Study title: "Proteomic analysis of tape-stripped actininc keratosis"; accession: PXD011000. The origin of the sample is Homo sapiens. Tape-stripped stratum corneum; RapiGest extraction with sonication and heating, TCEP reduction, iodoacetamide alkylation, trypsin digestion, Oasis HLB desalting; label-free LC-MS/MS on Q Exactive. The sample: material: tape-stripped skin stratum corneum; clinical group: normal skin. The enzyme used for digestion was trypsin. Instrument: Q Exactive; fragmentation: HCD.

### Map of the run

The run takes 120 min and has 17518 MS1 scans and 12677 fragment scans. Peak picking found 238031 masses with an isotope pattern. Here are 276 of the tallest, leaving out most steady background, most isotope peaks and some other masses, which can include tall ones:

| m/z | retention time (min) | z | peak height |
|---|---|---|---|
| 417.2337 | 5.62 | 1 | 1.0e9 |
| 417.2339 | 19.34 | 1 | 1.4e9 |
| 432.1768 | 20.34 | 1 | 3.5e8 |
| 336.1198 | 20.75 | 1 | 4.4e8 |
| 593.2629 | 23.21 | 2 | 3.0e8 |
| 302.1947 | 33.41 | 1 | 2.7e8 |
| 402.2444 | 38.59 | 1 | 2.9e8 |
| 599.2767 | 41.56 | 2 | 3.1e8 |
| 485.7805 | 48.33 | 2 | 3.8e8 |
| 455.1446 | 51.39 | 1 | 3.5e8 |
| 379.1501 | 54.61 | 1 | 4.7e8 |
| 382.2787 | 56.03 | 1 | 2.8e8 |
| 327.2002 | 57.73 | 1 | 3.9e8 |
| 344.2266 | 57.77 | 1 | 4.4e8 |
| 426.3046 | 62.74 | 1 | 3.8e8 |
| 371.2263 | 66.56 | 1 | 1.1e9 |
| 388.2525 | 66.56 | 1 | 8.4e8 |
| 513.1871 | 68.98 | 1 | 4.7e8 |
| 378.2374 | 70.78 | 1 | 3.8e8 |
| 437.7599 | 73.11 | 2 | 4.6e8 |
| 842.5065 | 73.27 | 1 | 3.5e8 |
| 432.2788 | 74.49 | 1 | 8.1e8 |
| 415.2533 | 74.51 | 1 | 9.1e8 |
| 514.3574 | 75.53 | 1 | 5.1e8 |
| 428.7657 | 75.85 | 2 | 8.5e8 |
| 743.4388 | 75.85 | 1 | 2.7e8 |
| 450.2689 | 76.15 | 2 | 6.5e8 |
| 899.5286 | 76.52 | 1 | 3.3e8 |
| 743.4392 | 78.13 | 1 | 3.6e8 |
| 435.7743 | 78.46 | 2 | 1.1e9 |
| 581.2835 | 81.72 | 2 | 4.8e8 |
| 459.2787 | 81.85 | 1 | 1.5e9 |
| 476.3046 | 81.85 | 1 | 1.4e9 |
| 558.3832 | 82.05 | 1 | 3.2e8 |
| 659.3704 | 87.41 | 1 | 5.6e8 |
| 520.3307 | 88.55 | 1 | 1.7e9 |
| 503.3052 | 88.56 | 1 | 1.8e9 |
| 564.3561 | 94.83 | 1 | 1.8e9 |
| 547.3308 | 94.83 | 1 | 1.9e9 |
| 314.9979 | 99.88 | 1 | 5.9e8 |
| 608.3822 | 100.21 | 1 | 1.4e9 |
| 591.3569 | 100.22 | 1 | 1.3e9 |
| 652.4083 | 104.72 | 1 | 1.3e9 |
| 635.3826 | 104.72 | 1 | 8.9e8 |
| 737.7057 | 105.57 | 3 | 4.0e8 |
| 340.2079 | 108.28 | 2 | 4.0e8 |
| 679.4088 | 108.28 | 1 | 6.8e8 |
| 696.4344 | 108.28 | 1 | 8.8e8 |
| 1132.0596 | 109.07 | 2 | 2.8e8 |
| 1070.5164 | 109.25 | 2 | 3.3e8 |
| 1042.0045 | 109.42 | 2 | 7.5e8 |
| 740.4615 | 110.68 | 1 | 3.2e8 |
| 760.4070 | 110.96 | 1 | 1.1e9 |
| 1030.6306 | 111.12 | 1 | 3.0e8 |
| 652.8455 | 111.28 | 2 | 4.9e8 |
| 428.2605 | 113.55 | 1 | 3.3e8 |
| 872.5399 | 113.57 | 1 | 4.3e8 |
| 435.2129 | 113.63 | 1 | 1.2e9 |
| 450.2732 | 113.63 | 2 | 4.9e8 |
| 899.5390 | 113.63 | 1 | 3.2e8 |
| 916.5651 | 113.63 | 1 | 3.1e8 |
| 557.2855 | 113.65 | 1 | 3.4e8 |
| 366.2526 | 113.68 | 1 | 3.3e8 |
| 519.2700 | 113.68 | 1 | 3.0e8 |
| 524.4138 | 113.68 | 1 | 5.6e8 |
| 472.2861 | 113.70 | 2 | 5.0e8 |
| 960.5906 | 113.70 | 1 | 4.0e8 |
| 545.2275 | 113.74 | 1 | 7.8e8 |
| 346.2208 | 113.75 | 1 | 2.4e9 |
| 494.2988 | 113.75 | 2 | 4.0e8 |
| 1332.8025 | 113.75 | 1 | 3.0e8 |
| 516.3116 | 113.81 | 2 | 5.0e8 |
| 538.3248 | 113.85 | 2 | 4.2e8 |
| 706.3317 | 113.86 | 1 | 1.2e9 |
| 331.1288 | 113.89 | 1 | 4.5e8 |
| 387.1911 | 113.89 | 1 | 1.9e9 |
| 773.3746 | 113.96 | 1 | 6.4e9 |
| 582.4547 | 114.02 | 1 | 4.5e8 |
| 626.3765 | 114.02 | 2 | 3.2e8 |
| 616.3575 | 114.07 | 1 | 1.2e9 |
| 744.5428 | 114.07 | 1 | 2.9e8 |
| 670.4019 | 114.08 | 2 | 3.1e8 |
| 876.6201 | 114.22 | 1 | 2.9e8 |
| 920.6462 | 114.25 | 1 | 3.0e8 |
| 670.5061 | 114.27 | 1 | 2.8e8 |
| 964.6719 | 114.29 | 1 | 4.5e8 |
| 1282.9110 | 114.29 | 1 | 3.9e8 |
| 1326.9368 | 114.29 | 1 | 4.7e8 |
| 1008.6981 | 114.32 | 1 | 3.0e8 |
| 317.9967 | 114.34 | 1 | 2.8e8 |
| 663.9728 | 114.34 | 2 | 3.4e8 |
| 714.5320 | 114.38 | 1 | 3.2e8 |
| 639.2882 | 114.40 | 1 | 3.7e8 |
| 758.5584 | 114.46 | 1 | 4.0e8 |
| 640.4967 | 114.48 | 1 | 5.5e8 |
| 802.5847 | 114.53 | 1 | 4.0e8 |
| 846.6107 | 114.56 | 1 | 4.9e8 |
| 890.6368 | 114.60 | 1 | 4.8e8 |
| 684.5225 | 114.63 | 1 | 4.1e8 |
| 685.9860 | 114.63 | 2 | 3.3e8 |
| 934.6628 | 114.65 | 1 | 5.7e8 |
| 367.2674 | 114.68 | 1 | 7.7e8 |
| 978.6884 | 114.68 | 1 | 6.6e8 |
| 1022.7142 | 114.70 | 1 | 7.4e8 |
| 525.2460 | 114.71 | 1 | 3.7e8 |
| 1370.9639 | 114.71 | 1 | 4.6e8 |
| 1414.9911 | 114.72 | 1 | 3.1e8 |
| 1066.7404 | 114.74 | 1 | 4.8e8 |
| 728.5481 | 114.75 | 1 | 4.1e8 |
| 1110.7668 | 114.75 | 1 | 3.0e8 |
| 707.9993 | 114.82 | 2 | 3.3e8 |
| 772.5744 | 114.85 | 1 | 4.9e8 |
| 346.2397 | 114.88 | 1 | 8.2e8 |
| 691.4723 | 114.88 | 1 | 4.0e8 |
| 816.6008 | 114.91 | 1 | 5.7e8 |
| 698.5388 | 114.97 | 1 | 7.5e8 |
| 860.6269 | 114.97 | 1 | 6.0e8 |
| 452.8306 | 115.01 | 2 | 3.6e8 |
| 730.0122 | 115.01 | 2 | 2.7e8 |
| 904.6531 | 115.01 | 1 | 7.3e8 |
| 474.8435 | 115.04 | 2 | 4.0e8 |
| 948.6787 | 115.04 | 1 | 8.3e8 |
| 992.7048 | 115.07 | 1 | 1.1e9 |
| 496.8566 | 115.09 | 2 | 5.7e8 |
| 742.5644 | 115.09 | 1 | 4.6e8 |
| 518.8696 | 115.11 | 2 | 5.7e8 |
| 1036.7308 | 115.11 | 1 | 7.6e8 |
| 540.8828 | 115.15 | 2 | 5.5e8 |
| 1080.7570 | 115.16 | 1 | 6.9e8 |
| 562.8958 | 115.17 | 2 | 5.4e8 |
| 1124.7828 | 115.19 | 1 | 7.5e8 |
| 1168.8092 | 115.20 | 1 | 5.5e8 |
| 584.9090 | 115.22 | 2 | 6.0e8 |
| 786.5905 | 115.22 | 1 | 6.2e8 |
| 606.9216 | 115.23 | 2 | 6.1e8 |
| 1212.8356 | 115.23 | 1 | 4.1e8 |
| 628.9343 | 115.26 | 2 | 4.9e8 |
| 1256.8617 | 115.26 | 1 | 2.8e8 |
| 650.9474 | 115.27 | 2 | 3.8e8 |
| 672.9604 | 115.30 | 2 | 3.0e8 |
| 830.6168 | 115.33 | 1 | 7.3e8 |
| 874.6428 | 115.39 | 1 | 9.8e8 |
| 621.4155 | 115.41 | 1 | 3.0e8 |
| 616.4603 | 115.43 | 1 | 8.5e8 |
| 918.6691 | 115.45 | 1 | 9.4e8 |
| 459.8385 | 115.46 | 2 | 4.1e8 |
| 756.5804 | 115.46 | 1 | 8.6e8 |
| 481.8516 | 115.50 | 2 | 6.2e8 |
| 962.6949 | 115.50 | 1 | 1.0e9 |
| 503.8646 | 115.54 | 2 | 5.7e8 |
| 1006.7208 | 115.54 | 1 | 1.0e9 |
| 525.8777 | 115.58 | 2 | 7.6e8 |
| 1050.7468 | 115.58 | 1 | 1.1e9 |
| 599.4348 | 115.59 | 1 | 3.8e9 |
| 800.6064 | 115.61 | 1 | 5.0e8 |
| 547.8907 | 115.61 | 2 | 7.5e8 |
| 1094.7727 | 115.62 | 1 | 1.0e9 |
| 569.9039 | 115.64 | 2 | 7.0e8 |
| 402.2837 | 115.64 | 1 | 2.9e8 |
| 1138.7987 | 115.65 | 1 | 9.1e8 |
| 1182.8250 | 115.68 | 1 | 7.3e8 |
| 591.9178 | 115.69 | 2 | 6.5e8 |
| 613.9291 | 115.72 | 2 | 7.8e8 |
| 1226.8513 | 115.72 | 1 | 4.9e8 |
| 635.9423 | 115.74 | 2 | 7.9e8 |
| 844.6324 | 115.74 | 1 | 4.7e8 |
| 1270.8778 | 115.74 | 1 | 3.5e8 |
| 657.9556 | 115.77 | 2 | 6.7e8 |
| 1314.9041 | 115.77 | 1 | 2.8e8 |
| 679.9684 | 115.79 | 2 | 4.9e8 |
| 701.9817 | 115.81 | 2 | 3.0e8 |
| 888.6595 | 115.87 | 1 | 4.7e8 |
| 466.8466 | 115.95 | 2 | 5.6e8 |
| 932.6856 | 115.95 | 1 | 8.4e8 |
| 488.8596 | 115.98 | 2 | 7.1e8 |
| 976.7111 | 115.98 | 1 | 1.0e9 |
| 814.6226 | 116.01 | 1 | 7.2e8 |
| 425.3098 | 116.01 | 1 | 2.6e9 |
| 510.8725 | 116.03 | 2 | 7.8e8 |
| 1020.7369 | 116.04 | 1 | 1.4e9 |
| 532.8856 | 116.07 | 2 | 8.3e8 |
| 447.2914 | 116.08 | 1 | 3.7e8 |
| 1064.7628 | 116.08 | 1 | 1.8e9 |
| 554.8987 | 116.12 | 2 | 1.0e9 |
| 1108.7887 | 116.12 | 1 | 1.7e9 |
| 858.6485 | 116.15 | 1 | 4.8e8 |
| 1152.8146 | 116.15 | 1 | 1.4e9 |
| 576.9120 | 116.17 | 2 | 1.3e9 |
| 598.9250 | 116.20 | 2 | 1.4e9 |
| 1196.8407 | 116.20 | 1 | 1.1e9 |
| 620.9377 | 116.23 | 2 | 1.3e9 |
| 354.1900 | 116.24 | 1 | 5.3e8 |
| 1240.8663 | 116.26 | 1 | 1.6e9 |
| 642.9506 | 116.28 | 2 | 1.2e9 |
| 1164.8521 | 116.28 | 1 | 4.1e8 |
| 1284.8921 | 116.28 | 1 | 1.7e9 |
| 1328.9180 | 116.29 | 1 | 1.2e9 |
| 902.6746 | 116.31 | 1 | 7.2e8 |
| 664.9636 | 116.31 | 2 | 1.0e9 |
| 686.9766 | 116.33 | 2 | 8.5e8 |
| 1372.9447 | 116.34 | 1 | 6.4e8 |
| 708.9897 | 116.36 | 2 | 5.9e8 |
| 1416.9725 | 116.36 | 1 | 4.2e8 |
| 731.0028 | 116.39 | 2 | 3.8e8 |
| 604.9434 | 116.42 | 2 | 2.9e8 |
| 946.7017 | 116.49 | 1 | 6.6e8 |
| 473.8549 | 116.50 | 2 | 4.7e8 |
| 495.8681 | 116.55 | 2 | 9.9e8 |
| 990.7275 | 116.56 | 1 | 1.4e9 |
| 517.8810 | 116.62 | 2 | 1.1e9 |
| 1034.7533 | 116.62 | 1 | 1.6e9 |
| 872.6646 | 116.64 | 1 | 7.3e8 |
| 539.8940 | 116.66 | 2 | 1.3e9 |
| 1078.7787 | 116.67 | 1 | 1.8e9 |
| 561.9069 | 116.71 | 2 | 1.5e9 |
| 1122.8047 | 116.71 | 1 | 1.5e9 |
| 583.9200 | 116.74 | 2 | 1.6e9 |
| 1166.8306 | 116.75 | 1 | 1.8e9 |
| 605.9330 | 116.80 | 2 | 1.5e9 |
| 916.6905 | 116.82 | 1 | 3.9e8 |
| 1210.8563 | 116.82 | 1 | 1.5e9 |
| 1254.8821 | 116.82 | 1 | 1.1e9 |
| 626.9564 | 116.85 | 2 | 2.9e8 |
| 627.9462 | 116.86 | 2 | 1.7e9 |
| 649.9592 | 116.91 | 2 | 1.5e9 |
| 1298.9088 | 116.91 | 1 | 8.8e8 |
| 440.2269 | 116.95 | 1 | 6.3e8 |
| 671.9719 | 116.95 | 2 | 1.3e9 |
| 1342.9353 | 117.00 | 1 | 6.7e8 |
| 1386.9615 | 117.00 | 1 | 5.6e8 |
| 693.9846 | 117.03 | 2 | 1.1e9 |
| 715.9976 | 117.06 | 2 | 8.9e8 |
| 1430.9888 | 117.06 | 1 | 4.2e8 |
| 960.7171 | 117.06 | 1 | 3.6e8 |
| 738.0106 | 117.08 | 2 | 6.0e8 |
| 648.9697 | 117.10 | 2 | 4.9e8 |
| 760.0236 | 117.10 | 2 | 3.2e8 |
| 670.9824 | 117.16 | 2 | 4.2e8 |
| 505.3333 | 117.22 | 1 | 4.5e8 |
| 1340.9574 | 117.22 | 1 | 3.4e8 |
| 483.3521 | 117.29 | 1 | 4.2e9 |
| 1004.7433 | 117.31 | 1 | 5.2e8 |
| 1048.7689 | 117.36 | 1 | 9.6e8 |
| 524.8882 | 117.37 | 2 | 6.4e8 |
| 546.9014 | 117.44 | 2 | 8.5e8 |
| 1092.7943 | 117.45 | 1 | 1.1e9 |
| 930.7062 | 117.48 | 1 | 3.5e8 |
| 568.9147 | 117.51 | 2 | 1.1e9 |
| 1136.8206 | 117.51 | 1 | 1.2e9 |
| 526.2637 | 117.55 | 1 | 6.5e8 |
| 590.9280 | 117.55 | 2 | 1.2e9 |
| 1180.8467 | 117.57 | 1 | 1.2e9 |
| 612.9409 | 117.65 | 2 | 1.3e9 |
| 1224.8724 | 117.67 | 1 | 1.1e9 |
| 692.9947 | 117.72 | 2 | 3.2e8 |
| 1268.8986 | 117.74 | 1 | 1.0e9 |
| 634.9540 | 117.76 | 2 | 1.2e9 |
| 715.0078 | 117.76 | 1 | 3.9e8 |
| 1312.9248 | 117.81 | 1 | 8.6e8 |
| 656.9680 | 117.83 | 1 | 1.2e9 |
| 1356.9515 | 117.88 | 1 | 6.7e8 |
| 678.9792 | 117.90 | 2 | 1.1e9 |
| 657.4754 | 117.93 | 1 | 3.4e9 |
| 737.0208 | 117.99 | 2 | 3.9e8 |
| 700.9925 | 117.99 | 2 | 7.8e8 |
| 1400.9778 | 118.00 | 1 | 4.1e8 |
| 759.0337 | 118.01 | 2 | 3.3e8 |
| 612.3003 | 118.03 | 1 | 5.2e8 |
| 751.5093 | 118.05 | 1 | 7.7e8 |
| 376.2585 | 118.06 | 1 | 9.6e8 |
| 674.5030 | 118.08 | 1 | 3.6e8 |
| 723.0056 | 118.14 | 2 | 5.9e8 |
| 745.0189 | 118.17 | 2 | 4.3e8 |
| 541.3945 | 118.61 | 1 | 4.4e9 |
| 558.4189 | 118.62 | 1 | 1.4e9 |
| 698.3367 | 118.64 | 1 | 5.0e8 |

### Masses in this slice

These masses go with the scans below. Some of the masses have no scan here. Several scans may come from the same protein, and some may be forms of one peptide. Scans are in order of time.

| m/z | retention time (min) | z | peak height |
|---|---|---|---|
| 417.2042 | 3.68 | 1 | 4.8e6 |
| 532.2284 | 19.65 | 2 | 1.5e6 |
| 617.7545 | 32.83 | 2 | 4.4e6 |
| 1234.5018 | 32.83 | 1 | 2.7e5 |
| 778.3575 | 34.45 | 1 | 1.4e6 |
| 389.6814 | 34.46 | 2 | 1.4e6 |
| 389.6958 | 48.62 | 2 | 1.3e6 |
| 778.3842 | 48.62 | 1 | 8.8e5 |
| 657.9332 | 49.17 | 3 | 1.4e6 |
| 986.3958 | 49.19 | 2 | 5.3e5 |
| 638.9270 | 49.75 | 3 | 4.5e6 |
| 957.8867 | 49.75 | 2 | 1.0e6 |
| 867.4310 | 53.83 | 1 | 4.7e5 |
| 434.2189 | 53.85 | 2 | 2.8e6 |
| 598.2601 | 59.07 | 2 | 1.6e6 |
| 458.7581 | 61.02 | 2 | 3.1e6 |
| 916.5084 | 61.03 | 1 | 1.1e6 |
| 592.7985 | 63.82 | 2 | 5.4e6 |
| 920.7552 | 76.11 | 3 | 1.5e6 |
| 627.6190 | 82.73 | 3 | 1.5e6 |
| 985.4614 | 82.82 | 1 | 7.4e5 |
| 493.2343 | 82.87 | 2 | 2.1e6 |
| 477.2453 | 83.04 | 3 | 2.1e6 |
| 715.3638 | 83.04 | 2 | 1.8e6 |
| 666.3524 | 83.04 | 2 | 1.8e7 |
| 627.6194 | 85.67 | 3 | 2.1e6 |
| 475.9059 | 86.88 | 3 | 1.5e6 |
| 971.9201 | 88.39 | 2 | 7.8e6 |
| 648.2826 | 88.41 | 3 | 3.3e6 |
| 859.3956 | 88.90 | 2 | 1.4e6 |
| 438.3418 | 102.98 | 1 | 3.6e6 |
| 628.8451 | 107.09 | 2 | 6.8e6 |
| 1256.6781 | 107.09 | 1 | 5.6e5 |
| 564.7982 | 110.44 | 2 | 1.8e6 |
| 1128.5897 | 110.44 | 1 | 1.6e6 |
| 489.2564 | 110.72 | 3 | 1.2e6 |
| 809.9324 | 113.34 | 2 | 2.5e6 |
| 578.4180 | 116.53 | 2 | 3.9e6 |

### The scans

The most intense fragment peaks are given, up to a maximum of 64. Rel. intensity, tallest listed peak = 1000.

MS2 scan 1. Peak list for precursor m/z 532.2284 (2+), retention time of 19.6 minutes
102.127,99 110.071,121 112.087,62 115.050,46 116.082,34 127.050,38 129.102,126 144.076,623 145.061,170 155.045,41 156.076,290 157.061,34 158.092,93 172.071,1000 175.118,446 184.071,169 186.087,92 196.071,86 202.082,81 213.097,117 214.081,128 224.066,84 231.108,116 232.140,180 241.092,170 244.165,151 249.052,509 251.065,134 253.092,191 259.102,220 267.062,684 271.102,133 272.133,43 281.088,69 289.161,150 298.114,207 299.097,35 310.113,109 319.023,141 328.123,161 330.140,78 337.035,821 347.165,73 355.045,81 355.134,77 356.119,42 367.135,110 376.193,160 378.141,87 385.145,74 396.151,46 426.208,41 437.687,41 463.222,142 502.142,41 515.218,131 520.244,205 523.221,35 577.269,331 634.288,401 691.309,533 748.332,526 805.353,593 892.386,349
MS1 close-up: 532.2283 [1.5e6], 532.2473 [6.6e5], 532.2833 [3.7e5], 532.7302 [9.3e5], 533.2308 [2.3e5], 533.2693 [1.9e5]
Sequence: [+57.0215]-GGSGGGGGGSSGGR
ID confidence: 0.85
Other candidates: none of these, probability 0.15
Peak annotations: imm. R-17 = 112.087; b1 = 115.050; int GS-18 = 127.050; a2 = 144.076; int GS = 145.061; y1-17 = 158.092; b2 = 172.071; y1 = 175.118; int GSG-18 = 184.071; int GSG = 202.082; a3 = 231.108; y2 = 232.140; b3-18 = 241.092; b3 = 259.102; y3-17 = 272.133; y3 = 289.161; b4-18 = 298.114; b5-18 = 355.134; y4 = 376.193; y12-18(2+) = 437.687; y5 = 463.222; y6 = 520.244; p-18(2+) = 523.221; y7 = 577.269; y8 = 634.288; y9 = 691.309; y10 = 748.332; y11 = 805.353; y12 = 892.386

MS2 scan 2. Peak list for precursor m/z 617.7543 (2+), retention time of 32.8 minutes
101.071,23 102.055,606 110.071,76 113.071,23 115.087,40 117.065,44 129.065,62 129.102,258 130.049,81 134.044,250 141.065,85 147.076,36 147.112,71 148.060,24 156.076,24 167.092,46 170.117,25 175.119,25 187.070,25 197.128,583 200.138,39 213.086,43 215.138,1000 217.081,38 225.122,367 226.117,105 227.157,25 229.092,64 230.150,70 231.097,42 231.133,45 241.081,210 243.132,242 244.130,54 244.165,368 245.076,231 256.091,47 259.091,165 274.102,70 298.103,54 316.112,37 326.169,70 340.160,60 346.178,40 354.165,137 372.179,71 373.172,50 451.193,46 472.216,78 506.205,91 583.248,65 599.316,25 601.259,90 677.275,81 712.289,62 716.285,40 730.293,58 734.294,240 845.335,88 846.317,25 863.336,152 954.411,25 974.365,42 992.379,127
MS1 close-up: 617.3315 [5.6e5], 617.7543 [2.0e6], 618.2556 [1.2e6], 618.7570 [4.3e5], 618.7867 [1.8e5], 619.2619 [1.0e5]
Sequence: ELEEGGNKDED
ID confidence: 0.99
Peak annotations: a1 = 102.055; y1 = 134.044; int EG = 187.070; a2 = 215.138; b2-18 = 225.122; int GGN = 229.092; int EE-28 = 231.097; int EE-18 = 241.081; b2 = 243.132; int KD = 244.130; y2-18 = 245.076; int EE = 259.091; int EEG-18 = 298.103; int EEG = 316.112; b3-18 = 354.165; b3 = 372.179; int KDE = 373.172; y4 = 506.205; y6 = 677.275; b7-17 = 712.289; y7-18 = 716.285; y7 = 734.294; y8-18 = 845.335; y8-17 = 846.317; y8 = 863.336; b9-18 = 954.411; y9-18 = 974.365; y9 = 992.379

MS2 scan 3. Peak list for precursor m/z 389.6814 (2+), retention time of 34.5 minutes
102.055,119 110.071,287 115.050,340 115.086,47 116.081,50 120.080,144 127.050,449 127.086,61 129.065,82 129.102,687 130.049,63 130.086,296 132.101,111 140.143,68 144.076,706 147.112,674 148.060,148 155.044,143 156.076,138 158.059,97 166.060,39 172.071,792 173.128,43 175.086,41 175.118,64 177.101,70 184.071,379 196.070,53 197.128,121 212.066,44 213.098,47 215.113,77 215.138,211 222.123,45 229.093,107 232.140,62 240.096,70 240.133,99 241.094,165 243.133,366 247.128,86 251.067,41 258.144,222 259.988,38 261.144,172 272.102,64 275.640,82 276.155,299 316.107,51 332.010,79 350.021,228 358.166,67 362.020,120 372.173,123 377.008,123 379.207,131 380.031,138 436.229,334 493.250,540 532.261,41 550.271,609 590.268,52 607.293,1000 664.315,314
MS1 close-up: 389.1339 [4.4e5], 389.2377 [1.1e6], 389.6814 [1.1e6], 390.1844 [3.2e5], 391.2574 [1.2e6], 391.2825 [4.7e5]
Sequence: GGGGGGGFGR
ID confidence: 0.99
Peak annotations: b2 = 115.050; imm. F = 120.080; a3 = 144.076; b3 = 172.071; y1 = 175.118; y2-17 = 215.113; b4 = 229.093; y2 = 232.140; y5(2+) = 247.128; y6(2+) = 275.640; y3 = 379.207; y4 = 436.229; y5 = 493.250; y6 = 550.271; y7-17 = 590.268; y7 = 607.293; y8 = 664.315

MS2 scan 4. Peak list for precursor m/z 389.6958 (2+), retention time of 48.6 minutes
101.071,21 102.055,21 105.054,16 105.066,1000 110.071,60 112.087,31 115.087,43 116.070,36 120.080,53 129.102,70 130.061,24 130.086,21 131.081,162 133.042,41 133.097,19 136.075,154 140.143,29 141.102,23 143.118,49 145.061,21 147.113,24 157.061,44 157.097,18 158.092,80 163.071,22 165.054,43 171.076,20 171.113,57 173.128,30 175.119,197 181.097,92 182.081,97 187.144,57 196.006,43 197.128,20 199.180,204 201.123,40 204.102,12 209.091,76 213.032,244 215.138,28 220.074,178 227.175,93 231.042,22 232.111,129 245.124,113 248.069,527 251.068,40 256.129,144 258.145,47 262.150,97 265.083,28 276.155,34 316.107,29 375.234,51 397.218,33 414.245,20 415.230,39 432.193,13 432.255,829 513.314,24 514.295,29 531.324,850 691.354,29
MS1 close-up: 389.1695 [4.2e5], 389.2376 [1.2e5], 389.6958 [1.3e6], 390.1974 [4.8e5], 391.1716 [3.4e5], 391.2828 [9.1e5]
Sequence: SC[+57.0215]VGLSR
ID confidence: 0.99
Peak annotations: imm. R-17 = 112.087; int VG-28 = 129.102; imm. C(cam) = 133.042; int GL-28 = 143.118; int VG = 157.097; y1-17 = 158.092; int GL = 171.113; int LS-28 = 173.128; y1 = 175.119; int LS = 201.123; a2 = 220.074; y2-17 = 245.124; b2 = 248.069; int GLS = 258.145; y2 = 262.150; y3 = 375.234; y4-18 = 414.245; y4-17 = 415.230; y4 = 432.255; y5-18 = 513.314; y5-17 = 514.295; y5 = 531.324; y6 = 691.354

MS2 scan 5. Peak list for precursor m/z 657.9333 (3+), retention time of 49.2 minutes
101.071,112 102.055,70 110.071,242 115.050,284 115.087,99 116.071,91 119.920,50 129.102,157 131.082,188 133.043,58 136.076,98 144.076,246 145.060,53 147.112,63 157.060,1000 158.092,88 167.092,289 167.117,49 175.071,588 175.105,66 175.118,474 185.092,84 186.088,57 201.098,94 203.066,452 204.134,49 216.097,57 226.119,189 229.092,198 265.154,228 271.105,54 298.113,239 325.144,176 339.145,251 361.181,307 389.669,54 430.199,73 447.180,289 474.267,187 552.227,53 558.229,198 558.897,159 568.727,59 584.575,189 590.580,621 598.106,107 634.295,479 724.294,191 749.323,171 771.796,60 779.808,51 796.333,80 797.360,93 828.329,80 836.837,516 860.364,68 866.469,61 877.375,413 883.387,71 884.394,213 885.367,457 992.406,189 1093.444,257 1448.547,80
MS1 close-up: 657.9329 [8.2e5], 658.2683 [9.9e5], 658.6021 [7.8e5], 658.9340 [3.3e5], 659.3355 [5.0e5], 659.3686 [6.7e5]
Sequence: SDPPQC[+57.0215]H[+57.0215]TDQDC[+57.0215]LGER
ID confidence: 0.90
Peak annotations: imm. Q = 101.071; imm. E = 102.055; imm. H = 110.071; imm. C(cam) = 133.043; y1-17 = 158.092; a2 = 175.071; y1 = 175.118; b2 = 203.066; int PQ = 226.119; y3 = 361.181; y4 = 474.267; y13(3+) = 558.229; y14(3+) = 590.580; y5 = 634.295; y11(2+) = 724.294; y6 = 749.323; y12-17(2+) = 779.808; y13-17(2+) = 828.329; y13(2+) = 836.837; y7-17 = 860.364; y7 = 877.375; y14(2+) = 885.367; y8 = 992.406; y9 = 1093.444

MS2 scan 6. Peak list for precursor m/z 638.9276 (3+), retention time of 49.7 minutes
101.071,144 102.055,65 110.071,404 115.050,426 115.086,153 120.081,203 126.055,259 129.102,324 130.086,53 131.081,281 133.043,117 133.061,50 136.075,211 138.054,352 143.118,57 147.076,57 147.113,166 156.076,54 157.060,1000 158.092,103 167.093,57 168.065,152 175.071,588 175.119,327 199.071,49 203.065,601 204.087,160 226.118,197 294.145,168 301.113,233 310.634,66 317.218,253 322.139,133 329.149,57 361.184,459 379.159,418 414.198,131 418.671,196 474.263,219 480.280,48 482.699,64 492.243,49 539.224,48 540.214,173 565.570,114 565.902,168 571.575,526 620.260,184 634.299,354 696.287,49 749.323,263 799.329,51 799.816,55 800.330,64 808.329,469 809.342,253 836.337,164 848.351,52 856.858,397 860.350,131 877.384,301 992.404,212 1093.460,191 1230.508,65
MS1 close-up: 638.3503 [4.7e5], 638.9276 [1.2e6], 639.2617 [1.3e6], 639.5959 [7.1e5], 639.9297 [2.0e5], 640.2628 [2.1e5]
Relative to scan 5, this peptide measures about 57.02 Da lighter. Shared peaks include that scan's y1, y3, y4, y5, y6, y7, y8 and y9. Moved by the same mass, divided by the ion's charge: scan 5's y13(2+) to 808.329, y13(3+) to 539.224, y14(2+) to 856.858, y14(3+) to 571.575.
Sequence: SDPPQC[+57.0215]HTDQDC[+57.0215]LGER
ID confidence: 0.99
Peak annotations: imm. Q = 101.071; imm. E = 102.055; imm. H = 110.071; imm. C(cam) = 133.043; y1-17 = 158.092; a2 = 175.071; y1 = 175.119; b2 = 203.065; int PQ = 226.118; y3 = 361.184; b4-18 = 379.159; y4 = 474.263; y13(3+) = 539.224; y14(3+) = 571.575; int PPQC[+57.0215]H = 620.260; y5 = 634.299; y6 = 749.323; y13-18(2+) = 799.329; y13-17(2+) = 799.816; y13(2+) = 808.329; y14-17(2+) = 848.351; y14(2+) = 856.858; y7-17 = 860.350; y7 = 877.384; y8 = 992.404; y9 = 1093.460; y10 = 1230.508

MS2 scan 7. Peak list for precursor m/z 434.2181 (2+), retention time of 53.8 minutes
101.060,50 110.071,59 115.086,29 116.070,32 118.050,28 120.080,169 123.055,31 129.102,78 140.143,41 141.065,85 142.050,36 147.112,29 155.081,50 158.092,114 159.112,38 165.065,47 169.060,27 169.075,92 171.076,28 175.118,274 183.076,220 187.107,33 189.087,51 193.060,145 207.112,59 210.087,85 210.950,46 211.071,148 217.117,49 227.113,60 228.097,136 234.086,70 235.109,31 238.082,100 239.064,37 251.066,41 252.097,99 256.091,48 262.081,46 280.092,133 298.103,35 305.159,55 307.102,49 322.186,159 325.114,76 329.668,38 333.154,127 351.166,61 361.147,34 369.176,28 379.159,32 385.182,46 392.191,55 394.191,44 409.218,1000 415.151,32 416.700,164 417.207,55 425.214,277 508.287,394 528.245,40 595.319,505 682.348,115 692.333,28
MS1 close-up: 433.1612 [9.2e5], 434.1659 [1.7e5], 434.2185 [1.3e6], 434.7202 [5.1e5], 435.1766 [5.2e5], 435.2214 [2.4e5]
Sequence: [+57.0215]-QSSVSFR
ID confidence: 0.90
Peak annotations: imm. F = 120.080; a1 = 158.092; int SV-28 = 159.112; y1 = 175.118; int SV = 187.107; int SF-28 = 207.112; int SF = 235.109; b2-17 = 256.091; y2-17 = 305.159; y2 = 322.186; y3-17 = 392.191; y3 = 409.218; p-18(2+) = 425.214; y4 = 508.287; b5-18 = 528.245; y5 = 595.319; y6 = 682.348

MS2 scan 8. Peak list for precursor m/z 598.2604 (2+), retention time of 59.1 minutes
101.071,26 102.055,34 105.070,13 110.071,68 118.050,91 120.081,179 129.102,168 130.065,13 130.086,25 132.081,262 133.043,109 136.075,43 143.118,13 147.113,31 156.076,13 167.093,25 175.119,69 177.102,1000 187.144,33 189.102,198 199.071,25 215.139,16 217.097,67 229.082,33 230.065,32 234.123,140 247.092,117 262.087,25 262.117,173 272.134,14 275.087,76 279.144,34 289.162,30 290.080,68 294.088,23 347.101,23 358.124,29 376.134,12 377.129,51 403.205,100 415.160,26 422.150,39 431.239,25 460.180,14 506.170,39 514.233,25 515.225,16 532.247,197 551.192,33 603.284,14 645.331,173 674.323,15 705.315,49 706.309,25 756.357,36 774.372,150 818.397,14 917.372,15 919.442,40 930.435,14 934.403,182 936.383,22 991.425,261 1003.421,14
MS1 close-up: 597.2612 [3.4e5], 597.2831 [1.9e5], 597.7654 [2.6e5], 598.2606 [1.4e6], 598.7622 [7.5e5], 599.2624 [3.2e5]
Sequence: [+57.0215]-FGC[+57.0215]EIENNR
ID confidence: 0.85
Other candidates: none of these, probability 0.15
Peak annotations: imm. E = 102.055; imm. F = 120.081; imm. C(cam) = 133.043; y1 = 175.119; a1 = 177.102; a2 = 234.123; int C[+57.0215]E-28 = 262.087; b2 = 262.117; y2-17 = 272.134; y2 = 289.162; int C[+57.0215]E = 290.080; int GC[+57.0215]E = 347.101; y3 = 403.205; b3 = 422.150; y4-18 = 514.233; y4-17 = 515.225; y4 = 532.247; b4 = 551.192; y5 = 645.331; y6-18 = 756.357; y6 = 774.372; y7-17 = 917.372; y7 = 934.403; y8 = 991.425

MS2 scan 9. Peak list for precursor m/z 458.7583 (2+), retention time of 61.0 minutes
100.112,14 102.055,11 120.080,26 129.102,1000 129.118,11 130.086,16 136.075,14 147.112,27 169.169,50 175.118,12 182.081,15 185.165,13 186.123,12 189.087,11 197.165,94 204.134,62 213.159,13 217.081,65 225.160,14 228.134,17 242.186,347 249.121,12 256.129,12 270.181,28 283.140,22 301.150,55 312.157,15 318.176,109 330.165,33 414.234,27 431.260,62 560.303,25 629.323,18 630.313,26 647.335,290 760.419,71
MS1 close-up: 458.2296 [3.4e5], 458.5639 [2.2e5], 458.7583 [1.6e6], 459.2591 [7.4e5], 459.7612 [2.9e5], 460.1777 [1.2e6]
Sequence: [+57.0215]-VISELNGK
ID confidence: 0.90
Peak annotations: imm. E = 102.055; a1 = 129.102; y1-17 = 130.086; y1 = 147.112; y2-18 = 186.123; int SE-28 = 189.087; y2 = 204.134; int SE = 217.081; int LN = 228.134; a2 = 242.186; b2 = 270.181; y3-17 = 301.150; int ISE-18 = 312.157; y3 = 318.176; int ISE = 330.165; y4-17 = 414.234; y4 = 431.260; y5 = 560.303; y6-18 = 629.323; y6-17 = 630.313; y6 = 647.335; y7 = 760.419

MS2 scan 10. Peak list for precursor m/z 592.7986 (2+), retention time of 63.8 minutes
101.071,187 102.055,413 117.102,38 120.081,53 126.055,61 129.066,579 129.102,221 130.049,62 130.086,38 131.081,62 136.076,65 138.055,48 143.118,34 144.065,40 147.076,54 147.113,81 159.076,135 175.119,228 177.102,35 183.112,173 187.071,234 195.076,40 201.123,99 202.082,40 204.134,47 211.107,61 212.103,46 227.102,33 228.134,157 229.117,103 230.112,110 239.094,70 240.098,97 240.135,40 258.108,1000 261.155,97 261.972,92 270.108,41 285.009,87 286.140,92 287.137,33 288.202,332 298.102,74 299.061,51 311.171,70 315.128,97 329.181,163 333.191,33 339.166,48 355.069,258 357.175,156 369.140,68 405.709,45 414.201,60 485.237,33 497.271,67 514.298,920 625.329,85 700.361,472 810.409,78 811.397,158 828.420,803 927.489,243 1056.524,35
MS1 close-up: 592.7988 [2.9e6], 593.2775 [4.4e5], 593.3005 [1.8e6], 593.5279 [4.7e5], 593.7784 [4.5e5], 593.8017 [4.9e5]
Sequence: AGEVQE[+57.0215]PELR
ID confidence: 0.90
Peak annotations: a2 = 101.071; imm. E = 102.055; b2 = 129.066; int GE-28 = 159.076; y1 = 175.119; int GE = 187.071; int EV-28 = 201.123; int EV-18 = 211.107; int PE = 227.102; int VQ = 228.134; int EV = 229.117; a3 = 230.112; b3-18 = 240.098; b3 = 258.108; int GEV = 286.140; int QE[+57.0215]-28 = 287.137; y2 = 288.202; int QE[+57.0215] = 315.128; a4 = 329.181; b4-18 = 339.166; b4 = 357.175; y6-18(2+) = 405.709; int VQE[+57.0215] = 414.201; b5 = 485.237; y4-17 = 497.271; y4 = 514.298; y5 = 700.361; y6-18 = 810.409; y6-17 = 811.397; y6 = 828.420; y7 = 927.489; y8 = 1056.524

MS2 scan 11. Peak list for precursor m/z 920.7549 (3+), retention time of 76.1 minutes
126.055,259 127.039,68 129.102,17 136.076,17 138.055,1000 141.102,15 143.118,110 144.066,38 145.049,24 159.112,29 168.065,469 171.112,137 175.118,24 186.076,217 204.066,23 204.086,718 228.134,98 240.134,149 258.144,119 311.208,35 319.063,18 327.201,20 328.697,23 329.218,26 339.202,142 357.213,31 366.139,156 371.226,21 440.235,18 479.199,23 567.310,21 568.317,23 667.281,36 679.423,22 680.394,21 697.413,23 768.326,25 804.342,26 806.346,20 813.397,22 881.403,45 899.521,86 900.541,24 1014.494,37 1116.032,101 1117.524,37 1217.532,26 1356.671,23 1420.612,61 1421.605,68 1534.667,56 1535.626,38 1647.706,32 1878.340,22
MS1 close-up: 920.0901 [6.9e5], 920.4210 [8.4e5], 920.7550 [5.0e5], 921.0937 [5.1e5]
Sequence: VASVININPN[+730.2644]TTHSTGSC[+57.0215]R selected as M+2
ID confidence: 0.90
Peak annotations: oxonium HexNAc fragment = 138.055; a2 = 143.118; oxonium HexNAc fragment = 144.066; oxonium HexNAc-2H2O = 168.065; b2 = 171.112; y1 = 175.118; oxonium HexNAc-H2O = 186.076; oxonium HexNAc = 204.086; int IN = 228.134; b3-18 = 240.134; b3 = 258.144; int VIN = 327.201; a4 = 329.218; b4-18 = 339.202; b4 = 357.213; oxonium HexHexNAc = 366.139; int ASVI = 371.226; y4 = 479.199; b6-17 = 567.310; b6-17 M+1 = 568.317; y6 = 667.281; b7-17 = 680.394; y7 = 804.342; Y0(2+) = 1014.494; Y1(2+) = 1116.032; y11 = 1217.532

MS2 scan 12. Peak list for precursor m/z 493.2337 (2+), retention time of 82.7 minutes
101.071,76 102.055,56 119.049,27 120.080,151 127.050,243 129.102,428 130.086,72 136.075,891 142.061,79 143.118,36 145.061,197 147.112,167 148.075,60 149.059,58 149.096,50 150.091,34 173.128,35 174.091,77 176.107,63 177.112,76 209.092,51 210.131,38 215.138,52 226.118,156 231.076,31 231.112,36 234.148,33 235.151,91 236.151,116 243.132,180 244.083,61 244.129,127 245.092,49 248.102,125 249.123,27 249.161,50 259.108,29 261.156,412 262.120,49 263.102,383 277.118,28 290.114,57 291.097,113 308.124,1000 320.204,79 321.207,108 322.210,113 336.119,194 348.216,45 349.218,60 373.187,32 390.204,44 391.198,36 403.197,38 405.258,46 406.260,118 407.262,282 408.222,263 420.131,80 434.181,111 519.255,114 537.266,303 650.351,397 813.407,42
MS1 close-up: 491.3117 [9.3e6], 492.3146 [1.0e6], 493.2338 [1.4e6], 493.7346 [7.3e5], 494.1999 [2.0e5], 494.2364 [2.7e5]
Sequence: [+57.0215]-DYIEFNK
ID confidence: 0.85
Other candidates: none of these, probability 0.15
Peak annotations: imm. E = 102.055; imm. F = 120.080; y1-18 = 129.102; y1-17 = 130.086; imm. Y = 136.075; a1 = 145.061; y1 = 147.112; int IE-28 = 215.138; int IE = 243.132; y2-17 = 244.129; int EF-28 = 249.123; int EF-18 = 259.108; y2 = 261.156; int FN = 262.120; int EF = 277.118; a2 = 308.124; b2 = 336.119; int IEF = 390.204; y3-17 = 391.198; y3 = 408.222; y4-18 = 519.255; y4 = 537.266; y5 = 650.351; y6 = 813.407

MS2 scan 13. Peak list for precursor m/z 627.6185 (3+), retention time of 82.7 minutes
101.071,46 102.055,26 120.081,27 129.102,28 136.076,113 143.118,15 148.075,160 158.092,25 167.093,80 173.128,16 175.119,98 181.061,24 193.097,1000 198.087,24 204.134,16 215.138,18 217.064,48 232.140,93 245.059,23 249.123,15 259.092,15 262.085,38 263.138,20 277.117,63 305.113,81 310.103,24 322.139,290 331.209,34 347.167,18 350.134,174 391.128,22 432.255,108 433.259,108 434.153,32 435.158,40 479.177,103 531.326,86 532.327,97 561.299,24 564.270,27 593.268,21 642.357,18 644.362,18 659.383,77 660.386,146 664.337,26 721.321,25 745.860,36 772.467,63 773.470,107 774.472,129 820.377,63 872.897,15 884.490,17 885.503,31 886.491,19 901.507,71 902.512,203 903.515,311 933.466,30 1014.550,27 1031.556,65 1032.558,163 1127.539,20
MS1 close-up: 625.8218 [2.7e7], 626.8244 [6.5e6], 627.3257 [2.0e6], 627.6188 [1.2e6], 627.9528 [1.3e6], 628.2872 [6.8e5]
Sequence: M[+15.9949]NEYTVH[+57.0215]LGSDTLGDR
ID confidence: 0.40
Other candidates: none of these, probability 0.60
Peak annotations: imm. E = 102.055; imm. Y = 136.076; y1-17 = 158.092; y1 = 175.119; b2-64 = 198.087; b2-17 = 245.059; b2 = 262.085; y3 = 347.167; b3 = 391.128; y5 = 561.299; y10(2+) = 564.270; y12(2+) = 664.337; y13(2+) = 745.860; y8 = 820.377; y9 = 933.466; y10 = 1127.539

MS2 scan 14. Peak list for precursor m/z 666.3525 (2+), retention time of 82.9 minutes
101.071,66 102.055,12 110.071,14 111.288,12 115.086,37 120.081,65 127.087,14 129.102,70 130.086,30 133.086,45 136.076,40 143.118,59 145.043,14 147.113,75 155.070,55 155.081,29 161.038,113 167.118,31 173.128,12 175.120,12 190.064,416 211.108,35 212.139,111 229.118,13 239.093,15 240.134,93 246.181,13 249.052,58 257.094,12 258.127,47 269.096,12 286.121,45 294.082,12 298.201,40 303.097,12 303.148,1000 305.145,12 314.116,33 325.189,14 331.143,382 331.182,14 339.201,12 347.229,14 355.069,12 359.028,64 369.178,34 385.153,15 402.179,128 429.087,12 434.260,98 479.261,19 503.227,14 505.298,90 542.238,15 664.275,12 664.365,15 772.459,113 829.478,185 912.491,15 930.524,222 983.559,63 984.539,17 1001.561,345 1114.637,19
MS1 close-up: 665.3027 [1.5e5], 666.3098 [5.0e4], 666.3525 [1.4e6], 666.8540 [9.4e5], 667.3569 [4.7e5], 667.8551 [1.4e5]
Sequence: [+57.0215]-C[+57.0215]LATGPGIASTVK
ID confidence: 0.55
Other candidates: none of these, probability 0.45
Peak annotations: int GP-28 = 127.087; y1-18 = 129.102; y1-17 = 130.086; y1 = 147.113; int GP = 155.081; a1 = 190.064; y2 = 246.181; a2 = 303.148; int GPGI = 325.189; b2 = 331.143; int PGIA = 339.201; y3 = 347.229; b3 = 402.179; y4 = 434.260; b4 = 503.227; y5 = 505.298; b5-18 = 542.238; y8 = 772.459; y9 = 829.478; y10 = 930.524; y11-18 = 983.559; y11-17 = 984.539; y11 = 1001.561; y12 = 1114.637

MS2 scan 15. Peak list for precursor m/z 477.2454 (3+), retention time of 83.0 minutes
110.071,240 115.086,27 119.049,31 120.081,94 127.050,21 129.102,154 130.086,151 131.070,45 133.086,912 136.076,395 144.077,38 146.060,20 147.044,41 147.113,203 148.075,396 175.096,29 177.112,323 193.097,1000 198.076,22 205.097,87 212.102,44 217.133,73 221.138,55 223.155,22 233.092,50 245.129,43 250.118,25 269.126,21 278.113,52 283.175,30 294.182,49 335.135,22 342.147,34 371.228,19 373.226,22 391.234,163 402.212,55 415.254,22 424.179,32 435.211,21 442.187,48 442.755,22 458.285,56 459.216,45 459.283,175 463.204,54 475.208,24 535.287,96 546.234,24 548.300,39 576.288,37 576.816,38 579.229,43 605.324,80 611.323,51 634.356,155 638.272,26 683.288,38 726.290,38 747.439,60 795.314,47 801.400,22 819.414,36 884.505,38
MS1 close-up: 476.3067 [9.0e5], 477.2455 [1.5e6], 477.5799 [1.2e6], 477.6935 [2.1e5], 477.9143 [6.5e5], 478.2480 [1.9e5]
Sequence: [+57.0215]-YGGPNHIVGSPFK
ID confidence: 0.85
Other candidates: none of these, probability 0.15
Peak annotations: imm. H = 110.071; imm. F = 120.081; y1-18 = 129.102; y1-17 = 130.086; imm. Y = 136.076; y1 = 147.113; a1 = 193.097; int PN = 212.102; int PF-28 = 217.133; int PF = 245.129; a2 = 250.118; int GPN = 269.126; b2 = 278.113; y2 = 294.182; b3 = 335.135; b6(2+) = 342.147; y3-18 = 373.226; y3 = 391.234; y8(2+) = 442.755; y5 = 535.287; b5 = 546.234; y10(2+) = 548.300; y11(2+) = 576.816; y12(2+) = 605.324; y6 = 634.356; b6 = 683.288; y7 = 747.439; y8 = 884.505

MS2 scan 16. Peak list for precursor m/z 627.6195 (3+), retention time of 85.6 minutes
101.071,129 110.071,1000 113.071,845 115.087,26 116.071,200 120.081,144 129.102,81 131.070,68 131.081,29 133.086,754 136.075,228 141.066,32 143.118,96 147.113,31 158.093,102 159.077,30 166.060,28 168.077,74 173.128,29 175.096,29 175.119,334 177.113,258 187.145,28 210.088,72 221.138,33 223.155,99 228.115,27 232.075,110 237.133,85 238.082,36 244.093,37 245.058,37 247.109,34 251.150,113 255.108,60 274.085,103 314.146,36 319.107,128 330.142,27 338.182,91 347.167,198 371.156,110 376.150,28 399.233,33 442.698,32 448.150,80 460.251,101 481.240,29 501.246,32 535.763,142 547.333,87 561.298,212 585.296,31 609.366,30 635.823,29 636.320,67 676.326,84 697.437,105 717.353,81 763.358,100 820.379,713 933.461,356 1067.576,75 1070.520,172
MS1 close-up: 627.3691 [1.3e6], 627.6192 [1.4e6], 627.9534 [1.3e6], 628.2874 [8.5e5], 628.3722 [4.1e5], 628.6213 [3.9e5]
Sequence: [+57.0215]-M[+15.9949]NEYTVHLGSDTLGDR
ID confidence: 0.70
Other candidates: none of these, probability 0.30
Peak annotations: imm. H = 110.071; imm. Y = 136.075; y1-17 = 158.093; y1 = 175.119; int HL-28 = 223.155; int VH = 237.133; int NE = 244.093; int HL = 251.150; b2-64 = 255.108; b2 = 319.107; y3-17 = 330.142; int TVH = 338.182; y3 = 347.167; b3 = 448.150; y4 = 460.251; int YTVH = 501.246; y10(2+) = 535.763; y5 = 561.298; y11(2+) = 585.296; y12(2+) = 635.823; y6 = 676.326; y13(2+) = 717.353; y7 = 763.358; y8 = 820.379; y9 = 933.461; y10 = 1070.520

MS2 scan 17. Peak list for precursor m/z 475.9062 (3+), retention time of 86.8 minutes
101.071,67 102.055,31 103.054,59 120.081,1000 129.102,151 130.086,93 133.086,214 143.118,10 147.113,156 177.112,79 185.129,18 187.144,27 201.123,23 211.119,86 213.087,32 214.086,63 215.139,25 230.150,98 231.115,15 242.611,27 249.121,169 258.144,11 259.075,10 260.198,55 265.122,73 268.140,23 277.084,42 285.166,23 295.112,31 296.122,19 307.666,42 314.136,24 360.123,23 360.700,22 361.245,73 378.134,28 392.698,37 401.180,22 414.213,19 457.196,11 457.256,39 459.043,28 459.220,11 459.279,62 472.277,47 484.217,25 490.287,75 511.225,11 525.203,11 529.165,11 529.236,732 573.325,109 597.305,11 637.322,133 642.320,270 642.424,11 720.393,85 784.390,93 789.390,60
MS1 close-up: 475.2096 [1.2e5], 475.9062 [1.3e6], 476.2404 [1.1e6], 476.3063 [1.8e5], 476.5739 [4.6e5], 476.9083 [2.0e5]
Sequence: [+57.0215]-AREDIFM[+15.9949]ETLK
ID confidence: 0.75
Other candidates: none of these, probability 0.25
Peak annotations: a1 = 101.071; imm. E = 102.055; imm. F = 120.081; y1-18 = 129.102; y1-17 = 130.086; y1 = 147.113; int TL-28 = 187.144; int TL = 215.139; int M[+15.9949]E-18 = 259.075; y2 = 260.198; b4(2+) = 265.122; b2-17 = 268.140; int M[+15.9949]E = 277.084; b2 = 285.166; int FM[+15.9949] = 295.112; int M[+15.9949]ET-18 = 360.123; y6-64(2+) = 360.700; y3 = 361.245; int M[+15.9949]ET = 378.134; y6(2+) = 392.698; int RED = 401.180; b3 = 414.213; y4-18 = 472.277; y4 = 490.287; b4-18 = 511.225; int FM[+15.9949]ET = 525.203; b4 = 529.236; y5-64 = 573.325; y5 = 637.322; b5 = 642.320; y6-64 = 720.393; y6 = 784.390; b6 = 789.390

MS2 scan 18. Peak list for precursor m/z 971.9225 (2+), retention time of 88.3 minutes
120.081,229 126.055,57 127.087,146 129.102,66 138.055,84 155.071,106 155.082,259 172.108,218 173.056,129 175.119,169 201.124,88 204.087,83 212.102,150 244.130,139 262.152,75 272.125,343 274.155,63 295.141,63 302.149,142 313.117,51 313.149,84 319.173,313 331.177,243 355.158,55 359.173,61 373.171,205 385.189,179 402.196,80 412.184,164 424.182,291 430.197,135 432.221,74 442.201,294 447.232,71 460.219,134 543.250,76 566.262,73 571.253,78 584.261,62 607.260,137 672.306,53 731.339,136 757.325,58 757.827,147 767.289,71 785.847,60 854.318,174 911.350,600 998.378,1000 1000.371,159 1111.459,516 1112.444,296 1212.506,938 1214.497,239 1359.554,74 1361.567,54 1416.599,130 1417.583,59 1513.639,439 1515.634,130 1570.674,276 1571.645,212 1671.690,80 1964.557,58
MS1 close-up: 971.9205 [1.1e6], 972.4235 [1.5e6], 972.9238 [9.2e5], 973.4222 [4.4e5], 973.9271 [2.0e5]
Sequence: DGVTGPGFTLSGSC[+57.0215]C[+57.0215]QGSR
ID confidence: 0.99
Peak annotations: imm. F = 120.081; int GP-28 = 127.087; int GP = 155.082; b2 = 173.056; y1 = 175.119; int VT = 201.124; int GPG = 212.102; a3 = 244.130; y2 = 262.152; b3 = 272.125; y3-17 = 302.149; int TGPG = 313.149; y3 = 319.173; b4-18 = 355.158; int GPGF = 359.173; b4 = 373.171; a5 = 402.196; b5-18 = 412.184; b5 = 430.197; y4 = 447.232; b7-18 = 566.262; b7 = 584.261; y5 = 607.260; b8 = 731.339; y14(2+) = 757.325; y6 = 767.289; y15(2+) = 785.847; y7 = 854.318; y8 = 911.350; y9 = 998.378; y10 = 1111.459; y11 = 1212.506; y12 = 1359.554; y13 = 1416.599; y14 = 1513.639; y15 = 1570.674; y16 = 1671.690

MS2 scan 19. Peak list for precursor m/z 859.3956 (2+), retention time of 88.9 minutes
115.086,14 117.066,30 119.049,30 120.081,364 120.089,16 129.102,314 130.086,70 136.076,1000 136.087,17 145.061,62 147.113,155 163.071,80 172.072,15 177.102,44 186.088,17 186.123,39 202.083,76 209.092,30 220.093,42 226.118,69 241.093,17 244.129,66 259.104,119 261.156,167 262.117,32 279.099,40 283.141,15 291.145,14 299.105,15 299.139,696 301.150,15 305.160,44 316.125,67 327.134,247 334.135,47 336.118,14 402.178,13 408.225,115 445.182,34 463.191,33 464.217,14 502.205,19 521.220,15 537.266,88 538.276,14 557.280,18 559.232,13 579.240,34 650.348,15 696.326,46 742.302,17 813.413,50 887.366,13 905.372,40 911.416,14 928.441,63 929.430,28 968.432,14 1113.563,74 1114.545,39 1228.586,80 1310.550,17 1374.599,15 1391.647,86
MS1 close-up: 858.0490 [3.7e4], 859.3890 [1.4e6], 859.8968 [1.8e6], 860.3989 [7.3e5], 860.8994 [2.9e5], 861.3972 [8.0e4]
Compared with scan 12, this peptide measures about 732.32 Da heavier. Recurring here: that scan's y1, y2, y3, y4, y5 and y6.
Sequence: YYYDGKDYIEFNK
ID confidence: 0.90
Peak annotations: imm. F = 120.081; y1-18 = 129.102; y1-17 = 130.086; imm. Y = 136.076; y1 = 147.113; int GK = 186.123; y2-17 = 244.129; y2 = 261.156; int FN = 262.117; int YD = 279.099; a2 = 299.139; int DGK = 301.150; b2 = 327.134; int YDG = 336.118; y3 = 408.225; int YDGK = 464.217; y4 = 537.266; y9(2+) = 557.280; y5 = 650.348; y11(2+) = 696.326; y6 = 813.413; b7 = 905.372; y7-17 = 911.416; y7 = 928.441; y9 = 1113.563; y10 = 1228.586; b10 = 1310.550; y11 = 1391.647

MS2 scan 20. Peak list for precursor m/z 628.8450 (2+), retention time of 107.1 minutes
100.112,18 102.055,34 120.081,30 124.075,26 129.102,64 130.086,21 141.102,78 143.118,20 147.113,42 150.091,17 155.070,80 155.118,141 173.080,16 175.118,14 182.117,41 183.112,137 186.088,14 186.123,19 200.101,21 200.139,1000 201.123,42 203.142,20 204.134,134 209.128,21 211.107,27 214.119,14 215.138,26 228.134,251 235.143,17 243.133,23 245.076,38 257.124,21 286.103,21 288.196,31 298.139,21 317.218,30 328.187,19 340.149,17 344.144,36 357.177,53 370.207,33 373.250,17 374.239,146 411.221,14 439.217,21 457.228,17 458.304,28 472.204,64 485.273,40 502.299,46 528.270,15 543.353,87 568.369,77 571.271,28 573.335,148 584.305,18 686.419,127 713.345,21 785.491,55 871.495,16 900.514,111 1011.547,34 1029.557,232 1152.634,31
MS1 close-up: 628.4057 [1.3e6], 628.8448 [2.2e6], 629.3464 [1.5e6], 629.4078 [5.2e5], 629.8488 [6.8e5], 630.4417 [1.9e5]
Sequence: NIEDVIAQGIGK
ID confidence: 0.99
Peak annotations: imm. E = 102.055; y1-18 = 129.102; y1-17 = 130.086; y1 = 147.113; int QG = 186.088; y2-18 = 186.123; int AQ = 200.101; a2 = 200.139; y2 = 204.134; b2-17 = 211.107; int IE-28 = 215.138; b2 = 228.134; int IE = 243.133; int ED = 245.076; int AQG = 257.124; y3 = 317.218; int DVI = 328.187; b3-17 = 340.149; int EDV = 344.144; b3 = 357.177; int IAQG = 370.207; y4 = 374.239; int IEDV = 457.228; b4 = 472.204; y5-17 = 485.273; y5 = 502.299; b5 = 571.271; y6 = 573.335; y7 = 686.419; y8 = 785.491; y9 = 900.514; y10-18 = 1011.547; y10 = 1029.557

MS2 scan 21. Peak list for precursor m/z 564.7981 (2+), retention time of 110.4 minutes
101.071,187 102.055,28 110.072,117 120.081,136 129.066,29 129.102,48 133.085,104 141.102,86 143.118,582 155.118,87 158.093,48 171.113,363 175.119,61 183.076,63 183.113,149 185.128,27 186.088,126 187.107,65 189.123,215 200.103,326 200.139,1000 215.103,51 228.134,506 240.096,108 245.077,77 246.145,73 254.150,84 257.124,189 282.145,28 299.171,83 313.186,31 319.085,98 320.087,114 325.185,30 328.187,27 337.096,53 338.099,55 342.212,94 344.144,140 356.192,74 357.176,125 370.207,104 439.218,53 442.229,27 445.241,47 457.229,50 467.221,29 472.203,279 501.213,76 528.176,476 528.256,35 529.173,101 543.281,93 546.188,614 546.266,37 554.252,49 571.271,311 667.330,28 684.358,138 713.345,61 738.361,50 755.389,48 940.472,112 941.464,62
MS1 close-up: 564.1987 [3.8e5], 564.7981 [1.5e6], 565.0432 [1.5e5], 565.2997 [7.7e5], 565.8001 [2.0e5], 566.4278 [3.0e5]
Relative to scan 20, this peptide measures about 128.09 Da lighter. The peaks in common include that scan's b2, b3, b4 and b5. Moved by the same mass: scan 20's y3 to 189.123 (y2 here), y4 to 246.145 (y3 here), y6 to 445.241 (y5 here).
Sequence: NIEDVIAQGIG
ID confidence: 0.99
Peak annotations: imm. Q = 101.071; imm. E = 102.055; y2-18 = 171.113; y2 = 189.123; a2 = 200.139; b2 = 228.134; y3 = 246.145; int AQG = 257.124; int QGI = 299.171; int IAQ = 313.186; int DVI = 328.187; int EDV = 344.144; y4-18 = 356.192; b3 = 357.176; int IAQG = 370.207; y5 = 445.241; int IEDV = 457.229; b4 = 472.203; b5 = 571.271; b6-17 = 667.330; b6 = 684.358; b7-17 = 738.361; b7 = 755.389; b9 = 940.472

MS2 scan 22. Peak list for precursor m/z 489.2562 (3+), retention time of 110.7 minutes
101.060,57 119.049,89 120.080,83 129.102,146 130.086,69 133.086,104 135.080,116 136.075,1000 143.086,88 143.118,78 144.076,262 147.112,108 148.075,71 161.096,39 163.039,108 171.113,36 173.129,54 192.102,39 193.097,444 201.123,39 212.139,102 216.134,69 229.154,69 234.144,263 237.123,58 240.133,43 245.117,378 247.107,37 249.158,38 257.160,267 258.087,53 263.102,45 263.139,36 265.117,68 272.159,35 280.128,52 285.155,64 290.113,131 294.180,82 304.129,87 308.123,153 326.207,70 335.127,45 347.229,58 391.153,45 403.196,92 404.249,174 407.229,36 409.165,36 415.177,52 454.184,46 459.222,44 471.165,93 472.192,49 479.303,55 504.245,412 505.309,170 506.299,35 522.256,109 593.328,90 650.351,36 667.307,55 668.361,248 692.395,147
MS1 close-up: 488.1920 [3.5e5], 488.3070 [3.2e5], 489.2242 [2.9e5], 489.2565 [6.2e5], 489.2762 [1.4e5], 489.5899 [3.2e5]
Sequence: [+57.0215]-YSLTYIYTGLSK
ID confidence: 0.70
Other candidates: none of these, probability 0.30
Peak annotations: y1-18 = 129.102; y1-17 = 130.086; imm. Y = 136.075; int GL-28 = 143.118; y1 = 147.112; int GL = 171.113; int SL-28 = 173.129; a1 = 193.097; int SL = 201.123; y2-18 = 216.134; y2 = 234.144; int TY-28 = 237.123; int TY-18 = 247.107; int TY = 265.117; int TGL = 272.159; a2 = 280.128; b2-18 = 290.113; b2 = 308.123; y3 = 347.229; b3-18 = 403.196; y4 = 404.249; b4-18 = 504.245; b4 = 522.256; y6-18 = 650.351; b5-18 = 667.307; y6 = 668.361

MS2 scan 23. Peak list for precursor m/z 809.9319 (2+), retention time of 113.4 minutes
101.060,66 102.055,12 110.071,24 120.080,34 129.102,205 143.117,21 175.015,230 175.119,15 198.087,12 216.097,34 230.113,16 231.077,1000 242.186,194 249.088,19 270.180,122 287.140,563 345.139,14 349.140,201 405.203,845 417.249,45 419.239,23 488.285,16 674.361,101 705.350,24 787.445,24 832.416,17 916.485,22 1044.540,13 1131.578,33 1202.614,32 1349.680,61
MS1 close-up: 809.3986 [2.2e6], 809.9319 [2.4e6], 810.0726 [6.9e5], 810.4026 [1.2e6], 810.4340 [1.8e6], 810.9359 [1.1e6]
Sequence: [+57.0215]-VLFASQEIPASPFR
ID confidence: 0.70
Other candidates: none of these, probability 0.30
Peak annotations: imm. E = 102.055; imm. F = 120.080; a1 = 129.102; y1 = 175.119; a2 = 242.186; b2 = 270.180; int SQE = 345.139; b3 = 417.249; y3 = 419.239; b4 = 488.285; y6 = 674.361; y7 = 787.445; b7 = 832.416; y8 = 916.485; y9 = 1044.540; y10 = 1131.578; y11 = 1202.614; y12 = 1349.680

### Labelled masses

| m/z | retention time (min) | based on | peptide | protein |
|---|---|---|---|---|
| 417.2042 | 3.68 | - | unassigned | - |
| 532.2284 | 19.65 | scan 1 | [+57.0215]-GGSGGGGGGSSGGR | KRT1 (or a close relative) |
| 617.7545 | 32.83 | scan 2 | ELEEGGNKDED | WFDC12 |
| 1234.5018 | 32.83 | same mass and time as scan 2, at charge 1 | ELEEGGNKDED | WFDC12 |
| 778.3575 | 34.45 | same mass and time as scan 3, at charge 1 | GGGGGGGFGR | KRT5 (or a close relative) |
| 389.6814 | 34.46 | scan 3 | GGGGGGGFGR | KRT5 (or a close relative) |
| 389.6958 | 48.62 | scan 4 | SC[+57.0215]VGLSR | LYPD3 |
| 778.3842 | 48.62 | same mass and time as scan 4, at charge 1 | SC[+57.0215]VGLSR | LYPD3 |
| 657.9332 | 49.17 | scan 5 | SDPPQC[+57.0215]H[+57.0215]TDQDC[+57.0215]LGER | WFDC12 |
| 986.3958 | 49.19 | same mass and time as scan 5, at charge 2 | SDPPQC[+57.0215]H[+57.0215]TDQDC[+57.0215]LGER | WFDC12 |
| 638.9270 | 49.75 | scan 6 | SDPPQC[+57.0215]HTDQDC[+57.0215]LGER | WFDC12 |
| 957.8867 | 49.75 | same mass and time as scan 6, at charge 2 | SDPPQC[+57.0215]HTDQDC[+57.0215]LGER | WFDC12 |
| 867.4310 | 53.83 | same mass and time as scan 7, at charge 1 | [+57.0215]-QSSVSFR | KRT5 (or a close relative) |
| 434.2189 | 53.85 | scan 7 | [+57.0215]-QSSVSFR | KRT5 (or a close relative) |
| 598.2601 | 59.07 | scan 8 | [+57.0215]-FGC[+57.0215]EIENNR | AZGP1 |
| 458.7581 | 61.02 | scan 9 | [+57.0215]-VISELNGK | RPLP2 |
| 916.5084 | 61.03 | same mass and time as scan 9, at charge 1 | [+57.0215]-VISELNGK | RPLP2 |
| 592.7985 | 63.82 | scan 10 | AGEVQE[+57.0215]PELR | AZGP1 |
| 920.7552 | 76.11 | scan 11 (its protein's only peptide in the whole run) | VASVININPN[+730.2644]TTHSTGSC[+57.0215]R selected as M+2 | LAMP2 (rests on one peptide) |
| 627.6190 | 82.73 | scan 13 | M[+15.9949]NEYTVH[+57.0215]LGSDTLGDR (only a guess) | KLK7, if the peptide is right |
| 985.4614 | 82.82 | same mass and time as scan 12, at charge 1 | [+57.0215]-DYIEFNK | AZGP1 |
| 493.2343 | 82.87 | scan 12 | [+57.0215]-DYIEFNK | AZGP1 |
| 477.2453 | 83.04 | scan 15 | [+57.0215]-YGGPNHIVGSPFK | FLNB |
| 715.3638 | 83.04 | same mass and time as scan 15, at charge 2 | [+57.0215]-YGGPNHIVGSPFK | FLNB |
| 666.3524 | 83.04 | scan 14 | [+57.0215]-C[+57.0215]LATGPGIASTVK (uncertain) | FLNB, if the peptide is right |
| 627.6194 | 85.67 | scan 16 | [+57.0215]-M[+15.9949]NEYTVHLGSDTLGDR (uncertain) | KLK7, if the peptide is right |
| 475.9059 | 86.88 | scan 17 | [+57.0215]-AREDIFM[+15.9949]ETLK (uncertain) | AZGP1, if the peptide is right |
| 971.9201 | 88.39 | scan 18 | DGVTGPGFTLSGSC[+57.0215]C[+57.0215]QGSR | LYPD3 |
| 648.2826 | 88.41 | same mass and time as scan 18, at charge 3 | DGVTGPGFTLSGSC[+57.0215]C[+57.0215]QGSR | LYPD3 |
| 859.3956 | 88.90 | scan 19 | YYYDGKDYIEFNK | AZGP1 |
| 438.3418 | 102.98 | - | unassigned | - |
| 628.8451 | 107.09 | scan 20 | NIEDVIAQGIGK | RPLP2 |
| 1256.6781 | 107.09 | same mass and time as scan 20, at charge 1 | NIEDVIAQGIGK | RPLP2 |
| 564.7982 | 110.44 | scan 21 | NIEDVIAQGIG | RPLP2 |
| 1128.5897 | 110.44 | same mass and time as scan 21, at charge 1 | NIEDVIAQGIG | RPLP2 |
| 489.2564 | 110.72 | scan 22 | [+57.0215]-YSLTYIYTGLSK (uncertain) | AZGP1, if the peptide is right |
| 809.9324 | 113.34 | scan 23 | [+57.0215]-VLFASQEIPASPFR (uncertain) | FLNB, if the peptide is right |
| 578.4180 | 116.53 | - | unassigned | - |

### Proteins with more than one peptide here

- Scans 2, 5 and 6: 2 peptides of WAP four-disulfide core domain protein 12 (WFDC12, Q8WWY7). These scans cover residues 44-59 and 76-86 of its 111 residues.
- Scans 3 and 7: 2 peptides of Keratin, type II cytoskeletal 5 (KRT5, P13647). These scans cover residues 4-10 and 39-48 of its 590 residues.
- Scans 4 and 18: 2 peptides of Ly6/PLAUR domain-containing protein 3 (LYPD3, O95274). These scans cover residues 142-148 and 202-220 of its 346 residues.
- Scans 8, 10, 12 and 19: 4 peptides of Zinc-alpha-2-glycoprotein (AZGP1, P25311). These scans cover residues 121-129, 137-149 and 242-251 of its 298 residues. Scans 17 and 22 may belong here too.
- Scans 9, 20 and 21: 3 peptides of Large ribosomal subunit protein P2 (RPLP2, P05387). These scans cover residues 42-61 of its 115 residues.